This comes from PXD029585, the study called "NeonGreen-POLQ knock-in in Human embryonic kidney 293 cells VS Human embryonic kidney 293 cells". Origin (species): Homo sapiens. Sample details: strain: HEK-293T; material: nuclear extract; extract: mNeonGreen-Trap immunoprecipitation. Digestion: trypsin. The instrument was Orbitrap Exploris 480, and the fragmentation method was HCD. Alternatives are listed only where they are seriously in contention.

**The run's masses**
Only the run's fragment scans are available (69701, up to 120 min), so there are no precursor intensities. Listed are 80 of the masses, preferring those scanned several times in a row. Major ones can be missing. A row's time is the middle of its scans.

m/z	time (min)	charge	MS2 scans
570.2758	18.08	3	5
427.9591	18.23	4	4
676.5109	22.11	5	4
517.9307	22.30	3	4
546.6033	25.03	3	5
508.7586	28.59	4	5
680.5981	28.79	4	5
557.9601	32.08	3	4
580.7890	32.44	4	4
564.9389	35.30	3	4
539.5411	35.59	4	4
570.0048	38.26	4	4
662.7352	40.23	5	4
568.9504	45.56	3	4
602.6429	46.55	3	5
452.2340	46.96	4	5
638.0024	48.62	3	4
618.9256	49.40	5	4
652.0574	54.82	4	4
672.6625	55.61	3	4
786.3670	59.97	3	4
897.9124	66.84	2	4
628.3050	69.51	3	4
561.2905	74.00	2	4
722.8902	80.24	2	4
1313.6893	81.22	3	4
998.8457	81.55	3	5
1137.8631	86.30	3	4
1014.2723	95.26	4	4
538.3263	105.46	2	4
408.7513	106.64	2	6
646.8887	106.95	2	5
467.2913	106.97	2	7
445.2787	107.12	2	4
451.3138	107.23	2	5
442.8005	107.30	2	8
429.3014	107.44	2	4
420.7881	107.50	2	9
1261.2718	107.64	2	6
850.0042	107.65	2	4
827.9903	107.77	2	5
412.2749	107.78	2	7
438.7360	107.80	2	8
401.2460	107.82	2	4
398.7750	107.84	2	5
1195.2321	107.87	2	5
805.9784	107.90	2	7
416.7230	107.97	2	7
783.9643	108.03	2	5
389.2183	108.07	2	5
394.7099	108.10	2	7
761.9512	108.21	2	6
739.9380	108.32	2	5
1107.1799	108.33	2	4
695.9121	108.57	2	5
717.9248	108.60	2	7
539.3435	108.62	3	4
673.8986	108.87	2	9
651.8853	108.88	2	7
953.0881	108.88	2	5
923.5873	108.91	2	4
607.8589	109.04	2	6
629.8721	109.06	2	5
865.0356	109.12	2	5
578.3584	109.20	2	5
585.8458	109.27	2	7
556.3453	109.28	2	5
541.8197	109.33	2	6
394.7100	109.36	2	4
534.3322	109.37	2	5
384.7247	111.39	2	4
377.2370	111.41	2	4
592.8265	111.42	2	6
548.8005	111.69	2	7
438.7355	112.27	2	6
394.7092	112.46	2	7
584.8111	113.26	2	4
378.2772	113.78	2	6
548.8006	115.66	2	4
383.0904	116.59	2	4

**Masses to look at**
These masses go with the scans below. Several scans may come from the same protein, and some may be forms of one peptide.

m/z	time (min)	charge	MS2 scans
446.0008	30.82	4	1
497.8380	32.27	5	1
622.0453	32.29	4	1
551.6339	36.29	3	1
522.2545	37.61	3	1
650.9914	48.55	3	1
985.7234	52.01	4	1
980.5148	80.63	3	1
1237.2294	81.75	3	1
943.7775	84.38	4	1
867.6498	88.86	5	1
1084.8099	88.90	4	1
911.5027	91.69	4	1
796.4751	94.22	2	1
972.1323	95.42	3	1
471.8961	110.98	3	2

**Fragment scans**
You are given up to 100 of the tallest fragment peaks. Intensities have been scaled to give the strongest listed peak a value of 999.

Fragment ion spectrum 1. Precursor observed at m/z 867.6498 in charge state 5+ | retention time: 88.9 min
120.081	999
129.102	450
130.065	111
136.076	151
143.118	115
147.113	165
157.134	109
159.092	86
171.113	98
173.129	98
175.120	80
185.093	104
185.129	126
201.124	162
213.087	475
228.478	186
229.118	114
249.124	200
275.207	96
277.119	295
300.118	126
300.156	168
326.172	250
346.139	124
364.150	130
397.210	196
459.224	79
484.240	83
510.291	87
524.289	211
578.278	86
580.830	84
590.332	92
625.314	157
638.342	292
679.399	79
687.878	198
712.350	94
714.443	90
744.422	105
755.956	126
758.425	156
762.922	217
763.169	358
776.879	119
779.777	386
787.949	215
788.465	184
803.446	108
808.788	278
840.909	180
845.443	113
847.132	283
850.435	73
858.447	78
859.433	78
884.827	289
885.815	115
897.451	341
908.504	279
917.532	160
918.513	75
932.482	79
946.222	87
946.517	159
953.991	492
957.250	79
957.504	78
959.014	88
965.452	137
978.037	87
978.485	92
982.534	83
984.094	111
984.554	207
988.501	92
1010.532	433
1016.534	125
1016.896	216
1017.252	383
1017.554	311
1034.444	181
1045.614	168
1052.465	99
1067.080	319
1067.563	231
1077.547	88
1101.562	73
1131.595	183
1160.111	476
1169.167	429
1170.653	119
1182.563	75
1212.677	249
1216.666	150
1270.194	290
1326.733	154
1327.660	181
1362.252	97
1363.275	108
Ranking: {"FESITTNGDSFSPDLALDSPGTDHFVIIAQLKEEVATLKK": 0.90}
Matched peaks: 120.08 -> Imm-F; 129.10 -> y1-H2O; 1169.17 -> y21(2+); 779.78 -> y21(3+); 277.12 -> b2; 1270.19 -> y23(2+); 884.83 -> y24(3+); 847.13 -> y23(3+); 908.50 -> y25(3+); 808.79 -> y22(3+); 326.17 -> int PDL; 1212.68 -> y22(2+); 1016.90 -> y28(3+); 249.12 -> a2; 397.21 -> int PDLA; 1034.44 -> b10-H2O; 300.16 -> int DLA; 1045.61 -> y9; 147.11 -> y1; 917.53 -> y8; 1326.73 -> y24(2+); 364.15 -> b3; 300.12 -> int SPD; 346.14 -> b3-H2O; 984.09 -> y17(2+); 1052.47 -> b10; 1362.25 -> y25(2+); 275.21 -> y2; 510.29 -> int PDLAL; 578.28 -> b5; 459.22 -> b4-H2O; 679.40 -> y12(2+)

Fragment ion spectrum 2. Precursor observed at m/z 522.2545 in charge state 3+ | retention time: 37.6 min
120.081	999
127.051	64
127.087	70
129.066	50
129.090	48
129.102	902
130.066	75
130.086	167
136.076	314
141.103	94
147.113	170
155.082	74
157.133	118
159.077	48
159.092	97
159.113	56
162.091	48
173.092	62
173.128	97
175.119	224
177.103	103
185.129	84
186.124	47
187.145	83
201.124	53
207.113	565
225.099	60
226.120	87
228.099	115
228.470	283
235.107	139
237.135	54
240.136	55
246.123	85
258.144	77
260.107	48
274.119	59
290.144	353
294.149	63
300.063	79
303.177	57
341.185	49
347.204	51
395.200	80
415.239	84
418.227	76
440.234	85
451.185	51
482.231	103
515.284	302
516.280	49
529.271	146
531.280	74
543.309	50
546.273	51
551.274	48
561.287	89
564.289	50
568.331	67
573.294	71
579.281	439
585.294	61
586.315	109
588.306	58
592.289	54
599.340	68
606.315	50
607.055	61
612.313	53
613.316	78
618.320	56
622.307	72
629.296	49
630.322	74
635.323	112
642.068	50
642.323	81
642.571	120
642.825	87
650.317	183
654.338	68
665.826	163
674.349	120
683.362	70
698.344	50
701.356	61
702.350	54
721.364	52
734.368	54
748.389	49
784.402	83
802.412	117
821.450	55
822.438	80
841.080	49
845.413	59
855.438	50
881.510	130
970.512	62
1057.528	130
Ranking: {"SFSWSSSLDKHQR": 0.99}
Matched peaks: 120.08 -> Imm-F; 207.11 -> a2; 175.12 -> y1; 665.83 -> y11(2+); 529.27 -> y9(2+); 235.11 -> b2; 1057.53 -> y9; 159.09 -> Imm-W; 440.23 -> y3; 622.31 -> y10(2+); 683.36 -> y5; 568.33 -> y4; 970.51 -> y8; 303.18 -> y2
Likely co-fragmented peptide: MQKEITALAPSTM[Oxidation]K/3 at m/z 522.27, with 147.11 -> y1; 260.11 -> b2; 294.15 -> y2; 579.28 -> y5; 630.32 -> b5; 650.32 -> y6; 802.41 -> b7

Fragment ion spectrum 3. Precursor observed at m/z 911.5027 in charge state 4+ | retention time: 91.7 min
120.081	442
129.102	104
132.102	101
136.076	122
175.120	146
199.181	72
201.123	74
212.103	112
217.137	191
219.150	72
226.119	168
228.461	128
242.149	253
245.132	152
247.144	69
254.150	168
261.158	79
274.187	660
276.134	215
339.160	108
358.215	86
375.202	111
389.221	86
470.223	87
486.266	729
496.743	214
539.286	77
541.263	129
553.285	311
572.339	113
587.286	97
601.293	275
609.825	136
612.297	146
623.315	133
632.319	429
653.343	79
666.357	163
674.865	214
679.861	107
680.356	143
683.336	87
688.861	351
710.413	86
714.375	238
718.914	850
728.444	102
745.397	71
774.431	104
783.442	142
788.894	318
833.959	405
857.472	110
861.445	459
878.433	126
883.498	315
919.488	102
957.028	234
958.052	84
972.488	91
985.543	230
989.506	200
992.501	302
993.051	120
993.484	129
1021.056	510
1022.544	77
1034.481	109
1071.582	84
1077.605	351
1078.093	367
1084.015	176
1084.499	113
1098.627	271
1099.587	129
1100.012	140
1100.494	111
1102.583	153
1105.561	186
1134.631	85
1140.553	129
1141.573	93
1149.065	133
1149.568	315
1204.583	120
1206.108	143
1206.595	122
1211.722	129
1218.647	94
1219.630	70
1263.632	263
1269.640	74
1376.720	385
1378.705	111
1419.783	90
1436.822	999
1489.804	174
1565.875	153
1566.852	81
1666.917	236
Ranking: {"ASLPNLSHVTENLIIGAFVTEPQIIQERPLTNK": 0.99}
Matched peaks: 1436.82 -> y12; 718.91 -> y12(2+); 1021.06 -> y18(2+); 120.08 -> Imm-F; 632.32 -> b12(2+); 833.96 -> y14(2+); 1376.72 -> b13; 1077.61 -> y19(2+); 688.86 -> b13(2+); 883.50 -> y15(2+); 1098.63 -> y9; 1263.63 -> b12; 242.15 -> int QI; 1666.92 -> y14; 957.03 -> y16(2+); 985.54 -> y8; 276.13 -> int GAF; 1489.80 -> b14; 226.12 -> int PQ; 254.15 -> b3-H2O; 666.36 -> b7-NH3; 1565.88 -> y13; 680.36 -> b13-NH3(2+); 783.44 -> y13(2+); 623.32 -> b12-H2O(2+); 1211.72 -> y10; 572.34 -> y5; 212.10 -> int PN; 375.20 -> int GAFV; 857.47 -> y7; 679.86 -> b13-H2O(2+); 774.43 -> y13-H2O(2+); 129.10 -> y1-H2O; 728.44 -> y6; 919.49 -> b9; 1419.78 -> y12-NH3; 389.22 -> int IGAF; 261.16 -> y2; 201.12 -> int SL; 219.15 -> int FV-CO; 745.40 -> b14(2+); 247.14 -> int FV

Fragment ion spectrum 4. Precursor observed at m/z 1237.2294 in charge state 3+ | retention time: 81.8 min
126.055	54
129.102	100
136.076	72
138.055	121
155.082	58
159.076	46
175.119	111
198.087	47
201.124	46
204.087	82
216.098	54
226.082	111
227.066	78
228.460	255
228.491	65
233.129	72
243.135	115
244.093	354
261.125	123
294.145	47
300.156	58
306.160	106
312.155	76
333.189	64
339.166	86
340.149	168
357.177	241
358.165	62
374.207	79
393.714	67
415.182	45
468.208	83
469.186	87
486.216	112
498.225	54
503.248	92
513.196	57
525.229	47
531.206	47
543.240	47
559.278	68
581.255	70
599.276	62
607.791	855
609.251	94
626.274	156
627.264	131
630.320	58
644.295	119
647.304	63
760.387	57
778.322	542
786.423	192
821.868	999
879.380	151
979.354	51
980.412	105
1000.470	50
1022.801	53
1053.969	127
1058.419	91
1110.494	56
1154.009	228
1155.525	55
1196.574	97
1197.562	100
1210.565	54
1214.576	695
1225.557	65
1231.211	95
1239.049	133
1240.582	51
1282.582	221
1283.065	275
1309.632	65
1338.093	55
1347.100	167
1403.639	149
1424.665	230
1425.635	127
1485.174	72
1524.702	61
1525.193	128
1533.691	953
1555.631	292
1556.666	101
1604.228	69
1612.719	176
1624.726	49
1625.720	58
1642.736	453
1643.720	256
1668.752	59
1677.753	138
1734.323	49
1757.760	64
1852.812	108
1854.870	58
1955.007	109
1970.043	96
Ranking: {"QDLEGTPYLESGISLFSDDPESDPSEDRAPESAR": 0.99}
Matched peaks: 821.87 -> y15(2+); 1533.69 -> y28(2+); 607.79 -> y11(2+); 1214.58 -> y11; 1642.74 -> y15; 244.09 -> b2; 357.18 -> b3; 1154.01 -> y21(2+); 1282.58 -> y24(2+); 786.42 -> y7; 1612.72 -> y30(2+); 340.15 -> b3-NH3; 1347.10 -> y25(2+); 626.27 -> b6-H2O; 879.38 -> y16(2+); 1403.64 -> y26(2+); 1239.05 -> y23(2+); 627.26 -> b6-NH3; 1525.19 -> y28-NH3(2+); 261.13 -> int PY; 644.30 -> b6; 243.14 -> int LE; 486.22 -> b4; 175.12 -> y1; 226.08 -> b2-H2O; 980.41 -> y18(2+); 1197.56 -> y11-NH3; 1196.57 -> y11-H2O; 1231.21 -> precursor-H2O(3+); 503.25 -> int PYLE; 339.17 -> b3-H2O; 468.21 -> b4-H2O; 374.21 -> int PYL; 227.07 -> b2-NH3; 136.08 -> Imm-Y; 233.13 -> int PY-CO; 1485.17 -> y27(2+); 1604.23 -> y30-NH3(2+); 559.28 -> y5; 393.71 -> y7(2+); 1757.76 -> y16; 333.19 -> y3; 647.30 -> int PYLESG; 599.28 -> y11-NH3(2+); 1524.70 -> y28-H2O(2+); 1668.75 -> y31-NH3(2+); 300.16 -> int LEG; 630.32 -> y6; 1625.72 -> y15-NH3; 1110.49 -> y20(2+); 1338.09 -> y25-H2O(2+); 216.10 -> a2; 1000.47 -> b9-NH3; 1624.73 -> b30(2+); 543.24 -> b5; 525.23 -> b5-H2O; 201.12 -> int IS; 159.08 -> int GT; 415.18 -> int DLEG

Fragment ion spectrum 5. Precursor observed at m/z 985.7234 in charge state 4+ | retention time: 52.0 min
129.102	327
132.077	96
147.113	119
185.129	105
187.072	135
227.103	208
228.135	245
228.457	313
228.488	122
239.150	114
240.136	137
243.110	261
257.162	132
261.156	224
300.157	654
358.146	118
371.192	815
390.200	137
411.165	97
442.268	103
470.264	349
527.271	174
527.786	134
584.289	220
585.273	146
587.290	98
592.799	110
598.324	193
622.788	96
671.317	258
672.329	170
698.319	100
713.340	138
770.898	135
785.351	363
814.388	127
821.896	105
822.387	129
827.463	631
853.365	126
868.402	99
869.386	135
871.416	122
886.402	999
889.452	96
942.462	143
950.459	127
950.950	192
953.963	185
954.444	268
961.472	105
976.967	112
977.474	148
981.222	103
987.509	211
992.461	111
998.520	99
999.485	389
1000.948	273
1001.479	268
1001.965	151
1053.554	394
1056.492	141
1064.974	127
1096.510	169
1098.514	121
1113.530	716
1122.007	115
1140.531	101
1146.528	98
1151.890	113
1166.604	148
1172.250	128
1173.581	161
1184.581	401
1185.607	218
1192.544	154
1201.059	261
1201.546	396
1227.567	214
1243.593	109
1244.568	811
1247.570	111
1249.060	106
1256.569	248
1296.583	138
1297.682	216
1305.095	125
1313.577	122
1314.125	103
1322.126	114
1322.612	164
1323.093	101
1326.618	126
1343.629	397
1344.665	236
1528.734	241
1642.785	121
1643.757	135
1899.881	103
Ranking: {"ADLAVQKTPEMINQGTNQTEQNGQVMNITNSGHENK": 0.99}
Matched peaks: 886.40 -> y8; 371.19 -> b4; 1244.57 -> y11; 1113.53 -> y10; 300.16 -> b3; 827.46 -> b8; 1184.58 -> b11; 1343.63 -> y12; 1053.55 -> b10; 999.49 -> y9; 785.35 -> y7; 470.26 -> b5; 129.10 -> y1-H2O; 1000.95 -> y18(2+); 243.11 -> int NQ; 1201.06 -> y22(2+); 671.32 -> y6; 1256.57 -> y23-NH3(2+); 228.14 -> int VQ; 1528.73 -> y14; 261.16 -> y2; 584.29 -> y5; 1297.68 -> b12; 227.10 -> int PE; 598.32 -> b6; 672.33 -> y12(2+); 1096.51 -> y10-NH3; 1192.54 -> y22-NH3(2+); 1166.60 -> b11-H2O; 585.27 -> int PEMIN; 1056.49 -> y19-NH3(2+); 390.20 -> y3; 187.07 -> b2; 869.39 -> y8-NH3; 257.16 -> int QK; 1064.97 -> y19(2+); 1326.62 -> y12-NH3; 1313.58 -> y24-NH3(2+); 1642.79 -> y15; 147.11 -> y1; 358.15 -> int PEM; 1122.01 -> y20(2+); 992.46 -> y18-NH3(2+); 592.80 -> b11(2+); 821.90 -> y15(2+); 961.47 -> b18-H2O(2+); 185.13 -> int LA; 1899.88 -> y17; 442.27 -> a5; 981.22 -> precursor-H2O(4+); 1140.53 -> b21-H2O(2+); 868.40 -> y8-H2O; 411.17 -> int SGHE; 622.79 -> y11(2+)

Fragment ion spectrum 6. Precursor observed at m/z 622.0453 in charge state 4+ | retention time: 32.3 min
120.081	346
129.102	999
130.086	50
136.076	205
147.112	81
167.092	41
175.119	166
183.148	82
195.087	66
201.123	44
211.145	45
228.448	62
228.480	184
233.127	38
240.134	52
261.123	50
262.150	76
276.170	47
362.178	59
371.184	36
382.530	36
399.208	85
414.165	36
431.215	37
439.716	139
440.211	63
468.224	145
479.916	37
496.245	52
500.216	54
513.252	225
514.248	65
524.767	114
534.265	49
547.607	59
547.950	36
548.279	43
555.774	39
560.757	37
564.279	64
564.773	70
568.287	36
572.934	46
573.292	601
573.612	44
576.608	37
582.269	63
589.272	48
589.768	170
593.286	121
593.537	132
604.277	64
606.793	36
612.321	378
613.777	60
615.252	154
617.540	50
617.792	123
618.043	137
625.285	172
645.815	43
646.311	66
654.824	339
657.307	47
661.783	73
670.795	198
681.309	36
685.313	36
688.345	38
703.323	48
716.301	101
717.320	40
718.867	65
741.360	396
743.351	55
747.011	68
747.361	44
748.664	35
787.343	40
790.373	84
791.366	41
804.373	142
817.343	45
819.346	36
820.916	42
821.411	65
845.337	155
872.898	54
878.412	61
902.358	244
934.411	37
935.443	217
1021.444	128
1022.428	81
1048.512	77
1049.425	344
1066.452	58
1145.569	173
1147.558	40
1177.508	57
Ranking: {"DNRNDTEGFKYPLGHEVNHSR": 0.99}
Matched peaks: 573.29 -> y10(2+); 741.36 -> y6; 612.32 -> y5; 120.08 -> Imm-F; 1049.43 -> b9; 654.82 -> y11(2+); 902.36 -> b8; 513.25 -> y4; 935.44 -> y8; 136.08 -> Imm-Y; 670.80 -> b11(2+); 1145.57 -> y10; 625.29 -> b16(3+); 175.12 -> y1; 845.34 -> b7; 615.25 -> b5; 468.22 -> y8(2+); 804.37 -> b14(2+); 439.72 -> y7(2+); 618.04 -> precursor-NH3(4+) iso1; 593.54 -> y20(4+) iso1; 617.79 -> precursor-NH3(4+); 593.29 -> y20(4+); 524.77 -> y9(2+); 716.30 -> b6; 399.21 -> y3; 183.15 -> int PL-CO; 1048.51 -> y9; 262.15 -> y2; 661.78 -> b11-H2O(2+); 564.77 -> y10-NH3(2+); 646.31 -> y11-NH3(2+); 195.09 -> int GH; 821.41 -> y14(2+) iso1; 718.87 -> y12(2+); 564.28 -> y10-H2O(2+); 582.27 -> b15(3+); 878.41 -> y7; 547.61 -> y14(3+); 362.18 -> y6-H2O(2+); 1177.51 -> b10; 872.90 -> b15(2+); 500.22 -> b4; 617.54 -> precursor-H2O(4+); 261.12 -> int YP; 534.27 -> int PLGHE; 589.27 -> b10(2+); 276.17 -> int FK; 817.34 -> a7; 211.15 -> int PL; 645.82 -> y11-H2O(2+); 820.92 -> y14(2+); 167.09 -> int GH-CO; 233.13 -> int YP-CO; 371.18 -> y6(2+); 382.53 -> y10(3+); 414.17 -> b7-H2O(2+)

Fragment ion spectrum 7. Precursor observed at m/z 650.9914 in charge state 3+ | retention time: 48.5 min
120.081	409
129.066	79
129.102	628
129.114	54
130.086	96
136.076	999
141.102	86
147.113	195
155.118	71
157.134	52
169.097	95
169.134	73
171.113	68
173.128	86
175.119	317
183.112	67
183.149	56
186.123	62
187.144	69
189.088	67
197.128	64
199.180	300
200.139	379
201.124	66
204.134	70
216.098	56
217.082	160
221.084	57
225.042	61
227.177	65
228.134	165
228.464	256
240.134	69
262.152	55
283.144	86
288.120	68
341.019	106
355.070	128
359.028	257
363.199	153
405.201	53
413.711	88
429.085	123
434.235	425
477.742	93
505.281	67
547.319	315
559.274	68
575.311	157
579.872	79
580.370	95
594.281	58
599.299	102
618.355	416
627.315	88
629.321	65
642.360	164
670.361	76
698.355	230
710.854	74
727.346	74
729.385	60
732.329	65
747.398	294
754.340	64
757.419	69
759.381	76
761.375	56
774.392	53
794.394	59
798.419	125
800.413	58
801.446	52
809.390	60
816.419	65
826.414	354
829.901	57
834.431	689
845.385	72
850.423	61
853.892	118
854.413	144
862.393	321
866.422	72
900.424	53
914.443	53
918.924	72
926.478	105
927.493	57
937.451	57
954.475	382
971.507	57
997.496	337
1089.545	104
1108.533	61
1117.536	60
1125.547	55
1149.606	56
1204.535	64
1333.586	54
Ranking: {"NLNREAQQYSEALASTR": 0.99}
Matched peaks: 136.08 -> Imm-Y; 834.43 -> y8; 434.24 -> y4; 618.36 -> y6; 954.48 -> b8; 200.14 -> a2; 826.41 -> b7; 997.50 -> y9; 175.12 -> y1; 547.32 -> y5; 747.40 -> y7; 698.36 -> b6; 228.13 -> b2; 217.08 -> int SE; 363.20 -> y3; 798.42 -> a7; 926.48 -> a8; 1089.55 -> a9; 477.74 -> b8(2+); 627.32 -> b5; 413.71 -> b7(2+); 670.36 -> a6; 727.35 -> y13(2+); 288.12 -> int SEA; 559.27 -> b9(2+); 189.09 -> int ST; 816.42 -> y8-H2O; 1108.53 -> y10-NH3; 809.39 -> b7-NH3; 729.39 -> y7-H2O; 1117.54 -> b9; 594.28 -> b10-NH3(2+); 937.45 -> b8-NH3; 829.90 -> b15-NH3(2+); 1125.55 -> y10; 129.11 -> Imm-R; 405.20 -> b7-NH3(2+)

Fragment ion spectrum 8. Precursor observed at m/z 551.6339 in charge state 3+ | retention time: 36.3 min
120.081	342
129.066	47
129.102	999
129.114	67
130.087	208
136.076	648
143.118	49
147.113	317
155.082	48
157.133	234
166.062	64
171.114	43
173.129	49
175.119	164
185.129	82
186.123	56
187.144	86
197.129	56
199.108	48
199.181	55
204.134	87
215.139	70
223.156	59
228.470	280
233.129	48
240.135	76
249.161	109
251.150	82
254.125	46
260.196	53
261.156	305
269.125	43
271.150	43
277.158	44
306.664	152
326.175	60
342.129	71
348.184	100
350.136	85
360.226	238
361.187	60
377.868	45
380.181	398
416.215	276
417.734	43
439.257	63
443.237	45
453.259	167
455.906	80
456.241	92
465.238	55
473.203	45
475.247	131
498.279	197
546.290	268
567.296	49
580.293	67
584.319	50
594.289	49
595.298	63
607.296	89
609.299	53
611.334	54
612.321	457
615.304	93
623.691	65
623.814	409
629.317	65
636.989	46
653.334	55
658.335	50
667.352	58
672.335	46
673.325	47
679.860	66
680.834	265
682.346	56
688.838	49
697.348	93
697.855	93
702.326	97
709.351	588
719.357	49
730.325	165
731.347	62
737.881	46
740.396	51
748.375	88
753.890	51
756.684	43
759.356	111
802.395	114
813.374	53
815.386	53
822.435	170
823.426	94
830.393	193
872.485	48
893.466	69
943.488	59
Ranking: {"RRPTSGLHPEDFIK": 0.90}
Matched peaks: 129.10 -> y1-H2O; 623.81 -> b11(2+); 120.08 -> Imm-F; 147.11 -> y1; 130.09 -> y1-NH3; 453.26 -> b8(2+); 697.86 -> b12(2+) iso1; 697.35 -> b12(2+); 615.30 -> b11-NH3(2+); 748.38 -> y6; 204.13 -> y3(2+); 129.11 -> a1; 731.35 -> y6-NH3; 326.18 -> y5(2+); 260.20 -> y2; 740.40 -> y13-NH3(2+); 753.89 -> b13(2+); 688.84 -> b12-NH3(2+)
Likely co-fragmented peptide: NRVQNM[Oxidation]ALYADVGGK/3 at m/z 551.28, with 261.16 -> y3; 271.15 -> b2; 475.25 -> y5; 498.28 -> b4; 612.32 -> b5; 709.35 -> y7; 759.36 -> b6; 822.44 -> y8; 830.39 -> b7; 893.47 -> y9

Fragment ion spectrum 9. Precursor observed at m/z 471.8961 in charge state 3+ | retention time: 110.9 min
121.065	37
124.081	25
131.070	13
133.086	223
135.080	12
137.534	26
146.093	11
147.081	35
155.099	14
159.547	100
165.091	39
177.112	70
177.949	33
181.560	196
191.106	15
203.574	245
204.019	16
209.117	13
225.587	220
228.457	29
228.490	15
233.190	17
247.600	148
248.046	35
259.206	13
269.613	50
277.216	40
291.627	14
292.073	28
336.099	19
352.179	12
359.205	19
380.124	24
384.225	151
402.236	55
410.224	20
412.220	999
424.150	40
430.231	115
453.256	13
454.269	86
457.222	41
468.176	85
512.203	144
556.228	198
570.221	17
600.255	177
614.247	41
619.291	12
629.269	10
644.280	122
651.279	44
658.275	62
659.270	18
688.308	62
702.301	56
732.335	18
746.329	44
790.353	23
Ranking: unidentified

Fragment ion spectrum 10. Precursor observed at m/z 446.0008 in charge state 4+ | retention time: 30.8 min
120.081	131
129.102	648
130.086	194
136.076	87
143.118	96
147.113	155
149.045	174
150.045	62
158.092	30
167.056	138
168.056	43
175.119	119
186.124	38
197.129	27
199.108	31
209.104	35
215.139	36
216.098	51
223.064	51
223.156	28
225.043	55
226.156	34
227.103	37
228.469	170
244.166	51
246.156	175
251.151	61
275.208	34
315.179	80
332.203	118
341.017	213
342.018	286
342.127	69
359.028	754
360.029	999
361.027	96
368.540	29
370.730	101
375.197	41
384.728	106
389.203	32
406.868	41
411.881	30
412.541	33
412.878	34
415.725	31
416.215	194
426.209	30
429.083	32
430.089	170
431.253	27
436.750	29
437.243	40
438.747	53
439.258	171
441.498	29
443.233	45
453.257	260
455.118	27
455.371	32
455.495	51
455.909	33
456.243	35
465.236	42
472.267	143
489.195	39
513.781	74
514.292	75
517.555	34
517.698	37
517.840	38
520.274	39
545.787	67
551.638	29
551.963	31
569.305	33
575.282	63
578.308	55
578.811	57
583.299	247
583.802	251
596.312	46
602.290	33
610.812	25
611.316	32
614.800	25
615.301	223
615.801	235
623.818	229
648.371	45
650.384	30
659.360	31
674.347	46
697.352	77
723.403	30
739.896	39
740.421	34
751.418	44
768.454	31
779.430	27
Against scan 8, the neutral mass is about 128.09 Da heavier. Shared peaks include scan 8's b8(2+), b11(2+), b12(2+) and y1.
Ranking: {"RRPTSGLHPEDFIKK": 0.99}
Matched peaks: 129.10 -> y1-H2O; 453.26 -> b8(2+); 615.80 -> b11-NH3(2+) iso1; 623.82 -> b11(2+); 615.30 -> b11-NH3(2+); 130.09 -> y1-NH3; 416.22 -> b11(3+); 147.11 -> y1; 120.08 -> Imm-F; 384.73 -> b7(2+); 697.35 -> b12(2+); 438.75 -> y7(2+); 751.42 -> b7-NH3; 465.24 -> b12(3+); 275.21 -> y2; 768.45 -> b7; 650.38 -> y5; 441.50 -> precursor-H2O(4+); 779.43 -> y6

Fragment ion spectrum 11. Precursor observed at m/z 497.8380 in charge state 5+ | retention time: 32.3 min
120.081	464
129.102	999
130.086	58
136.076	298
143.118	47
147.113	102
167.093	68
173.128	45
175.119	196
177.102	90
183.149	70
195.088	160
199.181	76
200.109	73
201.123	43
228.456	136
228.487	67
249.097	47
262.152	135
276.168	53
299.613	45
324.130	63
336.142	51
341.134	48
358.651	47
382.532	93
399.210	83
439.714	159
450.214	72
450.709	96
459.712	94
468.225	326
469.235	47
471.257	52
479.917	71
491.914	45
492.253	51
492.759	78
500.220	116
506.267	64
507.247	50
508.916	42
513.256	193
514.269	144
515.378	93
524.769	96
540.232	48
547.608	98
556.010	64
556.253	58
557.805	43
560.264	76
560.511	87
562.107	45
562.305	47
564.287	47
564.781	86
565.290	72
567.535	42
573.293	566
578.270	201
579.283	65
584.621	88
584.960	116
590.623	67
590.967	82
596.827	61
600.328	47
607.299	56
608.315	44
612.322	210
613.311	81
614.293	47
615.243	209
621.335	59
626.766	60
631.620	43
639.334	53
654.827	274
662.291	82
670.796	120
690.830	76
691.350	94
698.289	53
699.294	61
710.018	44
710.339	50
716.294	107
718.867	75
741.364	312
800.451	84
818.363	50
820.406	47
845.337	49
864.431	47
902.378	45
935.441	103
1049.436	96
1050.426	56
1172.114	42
Same neutral mass as scan 6, in a different charge state and at about the same time. The peaks in common include that scan's y8, y8(2+), y9(2+), y10(2+), y10(3+), y11(2+), y12(2+) and y14(3+).
Ranking: {"DNRNDTEGFKYPLGHEVNHSR": 0.99}
Matched peaks: 573.29 -> y10(2+); 120.08 -> Imm-F; 468.23 -> y8(2+); 741.36 -> y6; 136.08 -> Imm-Y; 654.83 -> y11(2+); 612.32 -> y5; 615.24 -> b5; 175.12 -> y1; 513.26 -> y4; 195.09 -> int GH; 439.71 -> y7(2+); 262.15 -> y2; 670.80 -> b11(2+); 500.22 -> b4; 716.29 -> b6; 935.44 -> y8; 547.61 -> y14(3+); 1049.44 -> b9; 524.77 -> y9(2+); 459.71 -> y8-NH3(2+); 382.53 -> y10(3+); 564.78 -> y10-NH3(2+); 399.21 -> y3; 662.29 -> b11-NH3(2+); 718.87 -> y12(2+); 200.11 -> y3(2+); 167.09 -> int GH-CO; 590.62 -> y15(3+); 324.13 -> int GHE; 276.17 -> int FK; 698.29 -> b6-H2O; 845.34 -> b7; 358.65 -> b6(2+); 564.29 -> y10-H2O(2+); 299.61 -> b5-NH3(2+)

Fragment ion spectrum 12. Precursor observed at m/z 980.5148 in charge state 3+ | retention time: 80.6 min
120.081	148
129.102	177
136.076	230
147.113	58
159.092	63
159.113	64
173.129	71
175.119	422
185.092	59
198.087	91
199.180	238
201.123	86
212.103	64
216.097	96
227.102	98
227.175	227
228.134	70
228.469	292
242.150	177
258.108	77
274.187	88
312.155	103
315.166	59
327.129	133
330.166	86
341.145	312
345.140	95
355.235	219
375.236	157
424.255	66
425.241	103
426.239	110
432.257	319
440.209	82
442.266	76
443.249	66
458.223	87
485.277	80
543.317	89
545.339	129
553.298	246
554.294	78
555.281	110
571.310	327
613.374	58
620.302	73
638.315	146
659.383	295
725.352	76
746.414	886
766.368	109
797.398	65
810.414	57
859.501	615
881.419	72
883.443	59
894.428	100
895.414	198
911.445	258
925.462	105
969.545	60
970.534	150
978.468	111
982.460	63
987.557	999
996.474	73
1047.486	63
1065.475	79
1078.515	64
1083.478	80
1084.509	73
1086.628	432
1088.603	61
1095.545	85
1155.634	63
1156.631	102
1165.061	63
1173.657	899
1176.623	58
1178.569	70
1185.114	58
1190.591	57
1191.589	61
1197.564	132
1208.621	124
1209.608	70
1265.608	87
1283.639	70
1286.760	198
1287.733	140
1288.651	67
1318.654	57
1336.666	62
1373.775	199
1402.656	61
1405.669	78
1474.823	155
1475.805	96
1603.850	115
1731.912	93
Ranking: {"LLQSEPENPSLQETSLSVQLSNLGTVR": 0.99}
Matched peaks: 987.56 -> y9; 1173.66 -> y11; 746.41 -> y7; 859.50 -> y8; 1086.63 -> y10; 175.12 -> y1; 571.31 -> b5; 432.26 -> y4; 341.15 -> int PEN; 659.38 -> y6; 911.45 -> b8; 553.30 -> b5-H2O; 199.18 -> a2; 227.18 -> b2; 355.24 -> b3; 1373.78 -> y13; 1286.76 -> y12; 242.15 -> int LQ; 375.24 -> y3; 1474.82 -> y14; 970.53 -> y9-NH3; 638.32 -> int PENPSL; 327.13 -> int QSE-H2O; 545.34 -> y5; 1208.62 -> b11; 1603.85 -> y15; 555.28 -> int PSLQE; 425.24 -> b4-NH3; 1156.63 -> y11-NH3; 894.43 -> b8-NH3; 227.10 -> int EP; 216.10 -> int QS; 345.14 -> int QSE; 1731.91 -> y16; 198.09 -> int QS-H2O; 543.32 -> a5; 274.19 -> y2; 458.22 -> int LQSE; 201.12 -> int SL; 1095.55 -> b10; 485.28 -> y9-H2O(2+); 258.11 -> int QE; 442.27 -> b4; 173.13 -> int SL-CO; 228.13 -> int VQ; 424.26 -> b4-H2O; 797.40 -> b7; 212.10 -> int NP; 1078.52 -> b10-NH3; 1155.63 -> y11-H2O; 1336.67 -> b12; 1191.59 -> b11-NH3; 969.55 -> y9-H2O; 315.17 -> int SVQ; 185.09 -> int PS; 1185.11 -> y22(2+); 1176.62 -> y22-NH3(2+); 1190.59 -> b11-H2O; 1318.65 -> b12-H2O

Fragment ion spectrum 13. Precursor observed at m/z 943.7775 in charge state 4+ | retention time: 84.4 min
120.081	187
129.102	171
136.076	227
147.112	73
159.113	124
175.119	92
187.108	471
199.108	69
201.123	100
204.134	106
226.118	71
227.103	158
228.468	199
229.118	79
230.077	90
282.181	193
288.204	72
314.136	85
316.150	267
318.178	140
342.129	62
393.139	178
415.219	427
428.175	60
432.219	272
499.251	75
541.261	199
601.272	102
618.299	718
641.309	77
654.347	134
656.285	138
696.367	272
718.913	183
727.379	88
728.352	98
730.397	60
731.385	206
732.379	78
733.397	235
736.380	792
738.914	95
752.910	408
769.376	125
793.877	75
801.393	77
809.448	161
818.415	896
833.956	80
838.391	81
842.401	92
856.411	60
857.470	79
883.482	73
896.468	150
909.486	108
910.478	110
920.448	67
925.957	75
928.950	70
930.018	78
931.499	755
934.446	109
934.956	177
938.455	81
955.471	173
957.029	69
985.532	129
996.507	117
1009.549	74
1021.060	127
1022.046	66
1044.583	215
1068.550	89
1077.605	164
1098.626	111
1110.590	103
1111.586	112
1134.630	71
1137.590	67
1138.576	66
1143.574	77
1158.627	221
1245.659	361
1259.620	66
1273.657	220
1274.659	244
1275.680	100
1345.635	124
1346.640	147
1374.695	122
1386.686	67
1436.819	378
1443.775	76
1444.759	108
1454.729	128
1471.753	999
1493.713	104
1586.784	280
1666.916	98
Ranking: {"KASLPNLSHVTENLIIGAFVTEPQIIQERPLTNK selected as M+1": 0.90}
Matched peaks: 931.50 -> b9-NH3; 752.91 -> b14(2+); 1436.82 -> y12; 696.37 -> b13(2+); 1044.58 -> b20-NH3(2+); 120.08 -> Imm-F; 718.91 -> y12(2+); 129.10 -> y1-H2O; 1077.61 -> y19(2+); 809.45 -> b15(2+); 985.53 -> y8; 1021.06 -> y18(2+); 1374.70 -> b13-NH3; 1098.63 -> y9; 1666.92 -> y14; 833.96 -> y14(2+); 857.47 -> y7; 930.02 -> b18(2+); 883.48 -> y15(2+); 147.11 -> y1; 957.03 -> y16(2+)

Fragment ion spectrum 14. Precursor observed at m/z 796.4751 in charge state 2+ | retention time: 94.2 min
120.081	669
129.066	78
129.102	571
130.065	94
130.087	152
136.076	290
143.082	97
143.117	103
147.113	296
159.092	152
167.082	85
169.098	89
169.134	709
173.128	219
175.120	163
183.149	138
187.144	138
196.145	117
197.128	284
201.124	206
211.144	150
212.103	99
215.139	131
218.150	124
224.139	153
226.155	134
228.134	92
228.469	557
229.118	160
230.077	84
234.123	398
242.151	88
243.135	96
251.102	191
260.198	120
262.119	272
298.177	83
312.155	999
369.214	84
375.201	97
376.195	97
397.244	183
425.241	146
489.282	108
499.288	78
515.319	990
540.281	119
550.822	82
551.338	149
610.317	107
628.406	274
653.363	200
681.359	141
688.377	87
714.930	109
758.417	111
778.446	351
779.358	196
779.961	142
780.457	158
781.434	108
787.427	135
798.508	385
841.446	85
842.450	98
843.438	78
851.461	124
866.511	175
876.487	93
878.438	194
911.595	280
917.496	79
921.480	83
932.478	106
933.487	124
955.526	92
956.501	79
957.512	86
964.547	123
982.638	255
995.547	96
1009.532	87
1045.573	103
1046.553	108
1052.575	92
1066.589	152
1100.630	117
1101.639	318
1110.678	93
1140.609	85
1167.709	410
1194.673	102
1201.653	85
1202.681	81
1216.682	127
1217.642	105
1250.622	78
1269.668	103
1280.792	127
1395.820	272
Ranking: {"PVDLGQALGLLPSLAK": 0.99}
Matched peaks: 312.16 -> b3; 515.32 -> y5; 169.13 -> a2; 129.10 -> y1-H2O; 1167.71 -> y12; 798.51 -> y8; 147.11 -> y1; 197.13 -> b2; 911.60 -> y9; 628.41 -> y6; 1395.82 -> y14; 982.64 -> y10; 201.12 -> y2-NH3; 653.36 -> a7; 397.24 -> a4; 130.09 -> y1-NH3; 425.24 -> b4; 681.36 -> b7; 1280.79 -> y13; 218.15 -> y2; 851.46 -> b9; 964.55 -> b10; 610.32 -> b6; 1110.68 -> y11; 242.15 -> int ALG; 369.21 -> int PSLA; 298.18 -> int LPS

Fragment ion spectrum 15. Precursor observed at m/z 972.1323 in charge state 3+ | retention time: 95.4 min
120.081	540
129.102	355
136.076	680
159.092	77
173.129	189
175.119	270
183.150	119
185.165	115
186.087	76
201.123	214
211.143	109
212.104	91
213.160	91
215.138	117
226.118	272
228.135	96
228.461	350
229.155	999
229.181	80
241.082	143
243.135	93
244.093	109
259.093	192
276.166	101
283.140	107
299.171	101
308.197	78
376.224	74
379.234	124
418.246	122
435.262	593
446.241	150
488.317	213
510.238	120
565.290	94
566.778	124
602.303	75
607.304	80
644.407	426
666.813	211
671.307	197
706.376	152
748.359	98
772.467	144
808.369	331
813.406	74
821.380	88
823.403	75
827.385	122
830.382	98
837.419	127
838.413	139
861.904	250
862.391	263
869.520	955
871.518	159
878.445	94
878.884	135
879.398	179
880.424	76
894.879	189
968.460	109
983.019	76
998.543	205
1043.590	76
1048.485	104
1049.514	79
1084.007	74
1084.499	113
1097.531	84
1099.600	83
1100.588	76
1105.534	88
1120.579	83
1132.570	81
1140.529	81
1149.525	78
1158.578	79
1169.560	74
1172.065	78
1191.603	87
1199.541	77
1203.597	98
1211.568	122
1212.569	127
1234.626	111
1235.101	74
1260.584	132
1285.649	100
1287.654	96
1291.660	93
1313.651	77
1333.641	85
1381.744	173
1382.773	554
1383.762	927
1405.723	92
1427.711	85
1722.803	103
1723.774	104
Ranking: {"NRGDLDHPNLAEYTGCPPLAITCSFPL": 0.90}
Matched peaks: 229.16 -> y2; 136.08 -> Imm-Y; 120.08 -> Imm-F; 808.37 -> b7; 666.81 -> b12(2+); 671.31 -> b6; 878.88 -> b16(2+); 379.23 -> int PPLA; 566.78 -> b10(2+); 827.39 -> b15(2+); 510.24 -> b9(2+); 211.14 -> y2-H2O; 299.17 -> int NLA; 1203.60 -> b11; 748.36 -> b13(2+); 1132.57 -> b10; 308.20 -> int PPL; 602.30 -> b11(2+); 376.22 -> y3

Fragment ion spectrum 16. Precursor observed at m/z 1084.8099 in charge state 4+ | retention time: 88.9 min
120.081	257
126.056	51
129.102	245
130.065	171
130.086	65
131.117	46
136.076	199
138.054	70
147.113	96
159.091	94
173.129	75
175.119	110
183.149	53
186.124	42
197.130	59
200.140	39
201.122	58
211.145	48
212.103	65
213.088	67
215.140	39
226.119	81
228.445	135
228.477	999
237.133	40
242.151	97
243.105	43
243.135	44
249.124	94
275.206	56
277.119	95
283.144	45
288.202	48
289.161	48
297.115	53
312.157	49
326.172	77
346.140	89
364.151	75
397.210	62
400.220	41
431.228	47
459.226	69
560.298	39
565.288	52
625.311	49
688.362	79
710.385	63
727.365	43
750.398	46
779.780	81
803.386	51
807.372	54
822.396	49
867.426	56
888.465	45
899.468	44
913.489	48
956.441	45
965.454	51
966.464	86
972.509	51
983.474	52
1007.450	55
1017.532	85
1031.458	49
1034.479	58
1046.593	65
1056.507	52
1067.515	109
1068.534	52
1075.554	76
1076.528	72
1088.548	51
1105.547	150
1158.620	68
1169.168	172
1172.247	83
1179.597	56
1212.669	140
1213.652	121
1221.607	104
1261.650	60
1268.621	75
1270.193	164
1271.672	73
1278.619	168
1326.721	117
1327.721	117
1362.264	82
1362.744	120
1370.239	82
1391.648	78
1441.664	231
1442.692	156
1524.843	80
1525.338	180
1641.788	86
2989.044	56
Ranking: {"FESITTNGDSFSPDLALDSPGTDHFVIIAQLKEEVATLKK selected as M+2": 0.80, "FESITTN[Deamidated]GDSFSPDLALDSPGTDHFVIIAQLKEEVATLKK selected as M+1": 0.10}
Matched peaks for the leading candidate: 120.08 -> Imm-F; 129.10 -> y1-H2O; 1525.34 -> y28(2+) iso1; 1169.17 -> y21(2+); 1270.19 -> y23(2+); 1212.67 -> y22(2+); 1326.72 -> y24(2+); 147.11 -> y1; 277.12 -> b2; 249.12 -> a2; 346.14 -> b3-H2O; 1362.26 -> y25(2+); 779.78 -> y21(3+); 1524.84 -> y28(2+); 364.15 -> b3; 459.23 -> b4-H2O; 130.09 -> y1-NH3; 275.21 -> y2

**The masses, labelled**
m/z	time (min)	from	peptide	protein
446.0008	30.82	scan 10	RRPTSGLHPEDFIKK	BRCA1
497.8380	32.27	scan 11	DNRNDTEGFKYPLGHEVNHSR	BRCA1
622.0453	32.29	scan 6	DNRNDTEGFKYPLGHEVNHSR	BRCA1
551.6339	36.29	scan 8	RRPTSGLHPEDFIK	BRCA1
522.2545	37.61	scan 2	SFSWSSSLDKHQR	ZNF18
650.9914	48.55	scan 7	NLNREAQQYSEALASTR	GLIPR2
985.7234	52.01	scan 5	ADLAVQKTPEMINQGTNQTEQNGQVMNITNSGHENK	BRCA1
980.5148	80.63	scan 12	LLQSEPENPSLQETSLSVQLSNLGTVR	BRCA1
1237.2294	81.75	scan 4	QDLEGTPYLESGISLFSDDPESDPSEDRAPESAR	BRCA1
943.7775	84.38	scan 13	KASLPNLSHVTENLIIGAFVTEPQIIQERPLTNK selected as M+1	BRCA1
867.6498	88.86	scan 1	FESITTNGDSFSPDLALDSPGTDHFVIIAQLKEEVATLKK	FAM76A
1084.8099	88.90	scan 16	FESITTNGDSFSPDLALDSPGTDHFVIIAQLKEEVATLKK selected as M+2 (uncertain)	FAM76A
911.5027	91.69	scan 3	ASLPNLSHVTENLIIGAFVTEPQIIQERPLTNK	BRCA1
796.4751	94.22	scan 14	PVDLGQALGLLPSLAK	ZNF18
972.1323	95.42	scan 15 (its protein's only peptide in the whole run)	NRGDLDHPNLAEYTGCPPLAITCSFPL	CYB5D2 (rests on one peptide)
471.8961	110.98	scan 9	unlabelled	-

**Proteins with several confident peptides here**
- Scans 2 and 14: 2 peptides of Zinc finger protein 18 (ZNF18, P17022). These scans cover residues 2-17 and 528-540 of its 549 residues.
- Scans 3, 4, 5, 6, 8, 10, 11, 12 and 13: 8 peptides of Breast cancer type 1 susceptibility protein (BRCA1, P38398). These scans cover residues 137-163, 468-501, 506-556, 821-841 and 1556-1589 of its 1863 residues.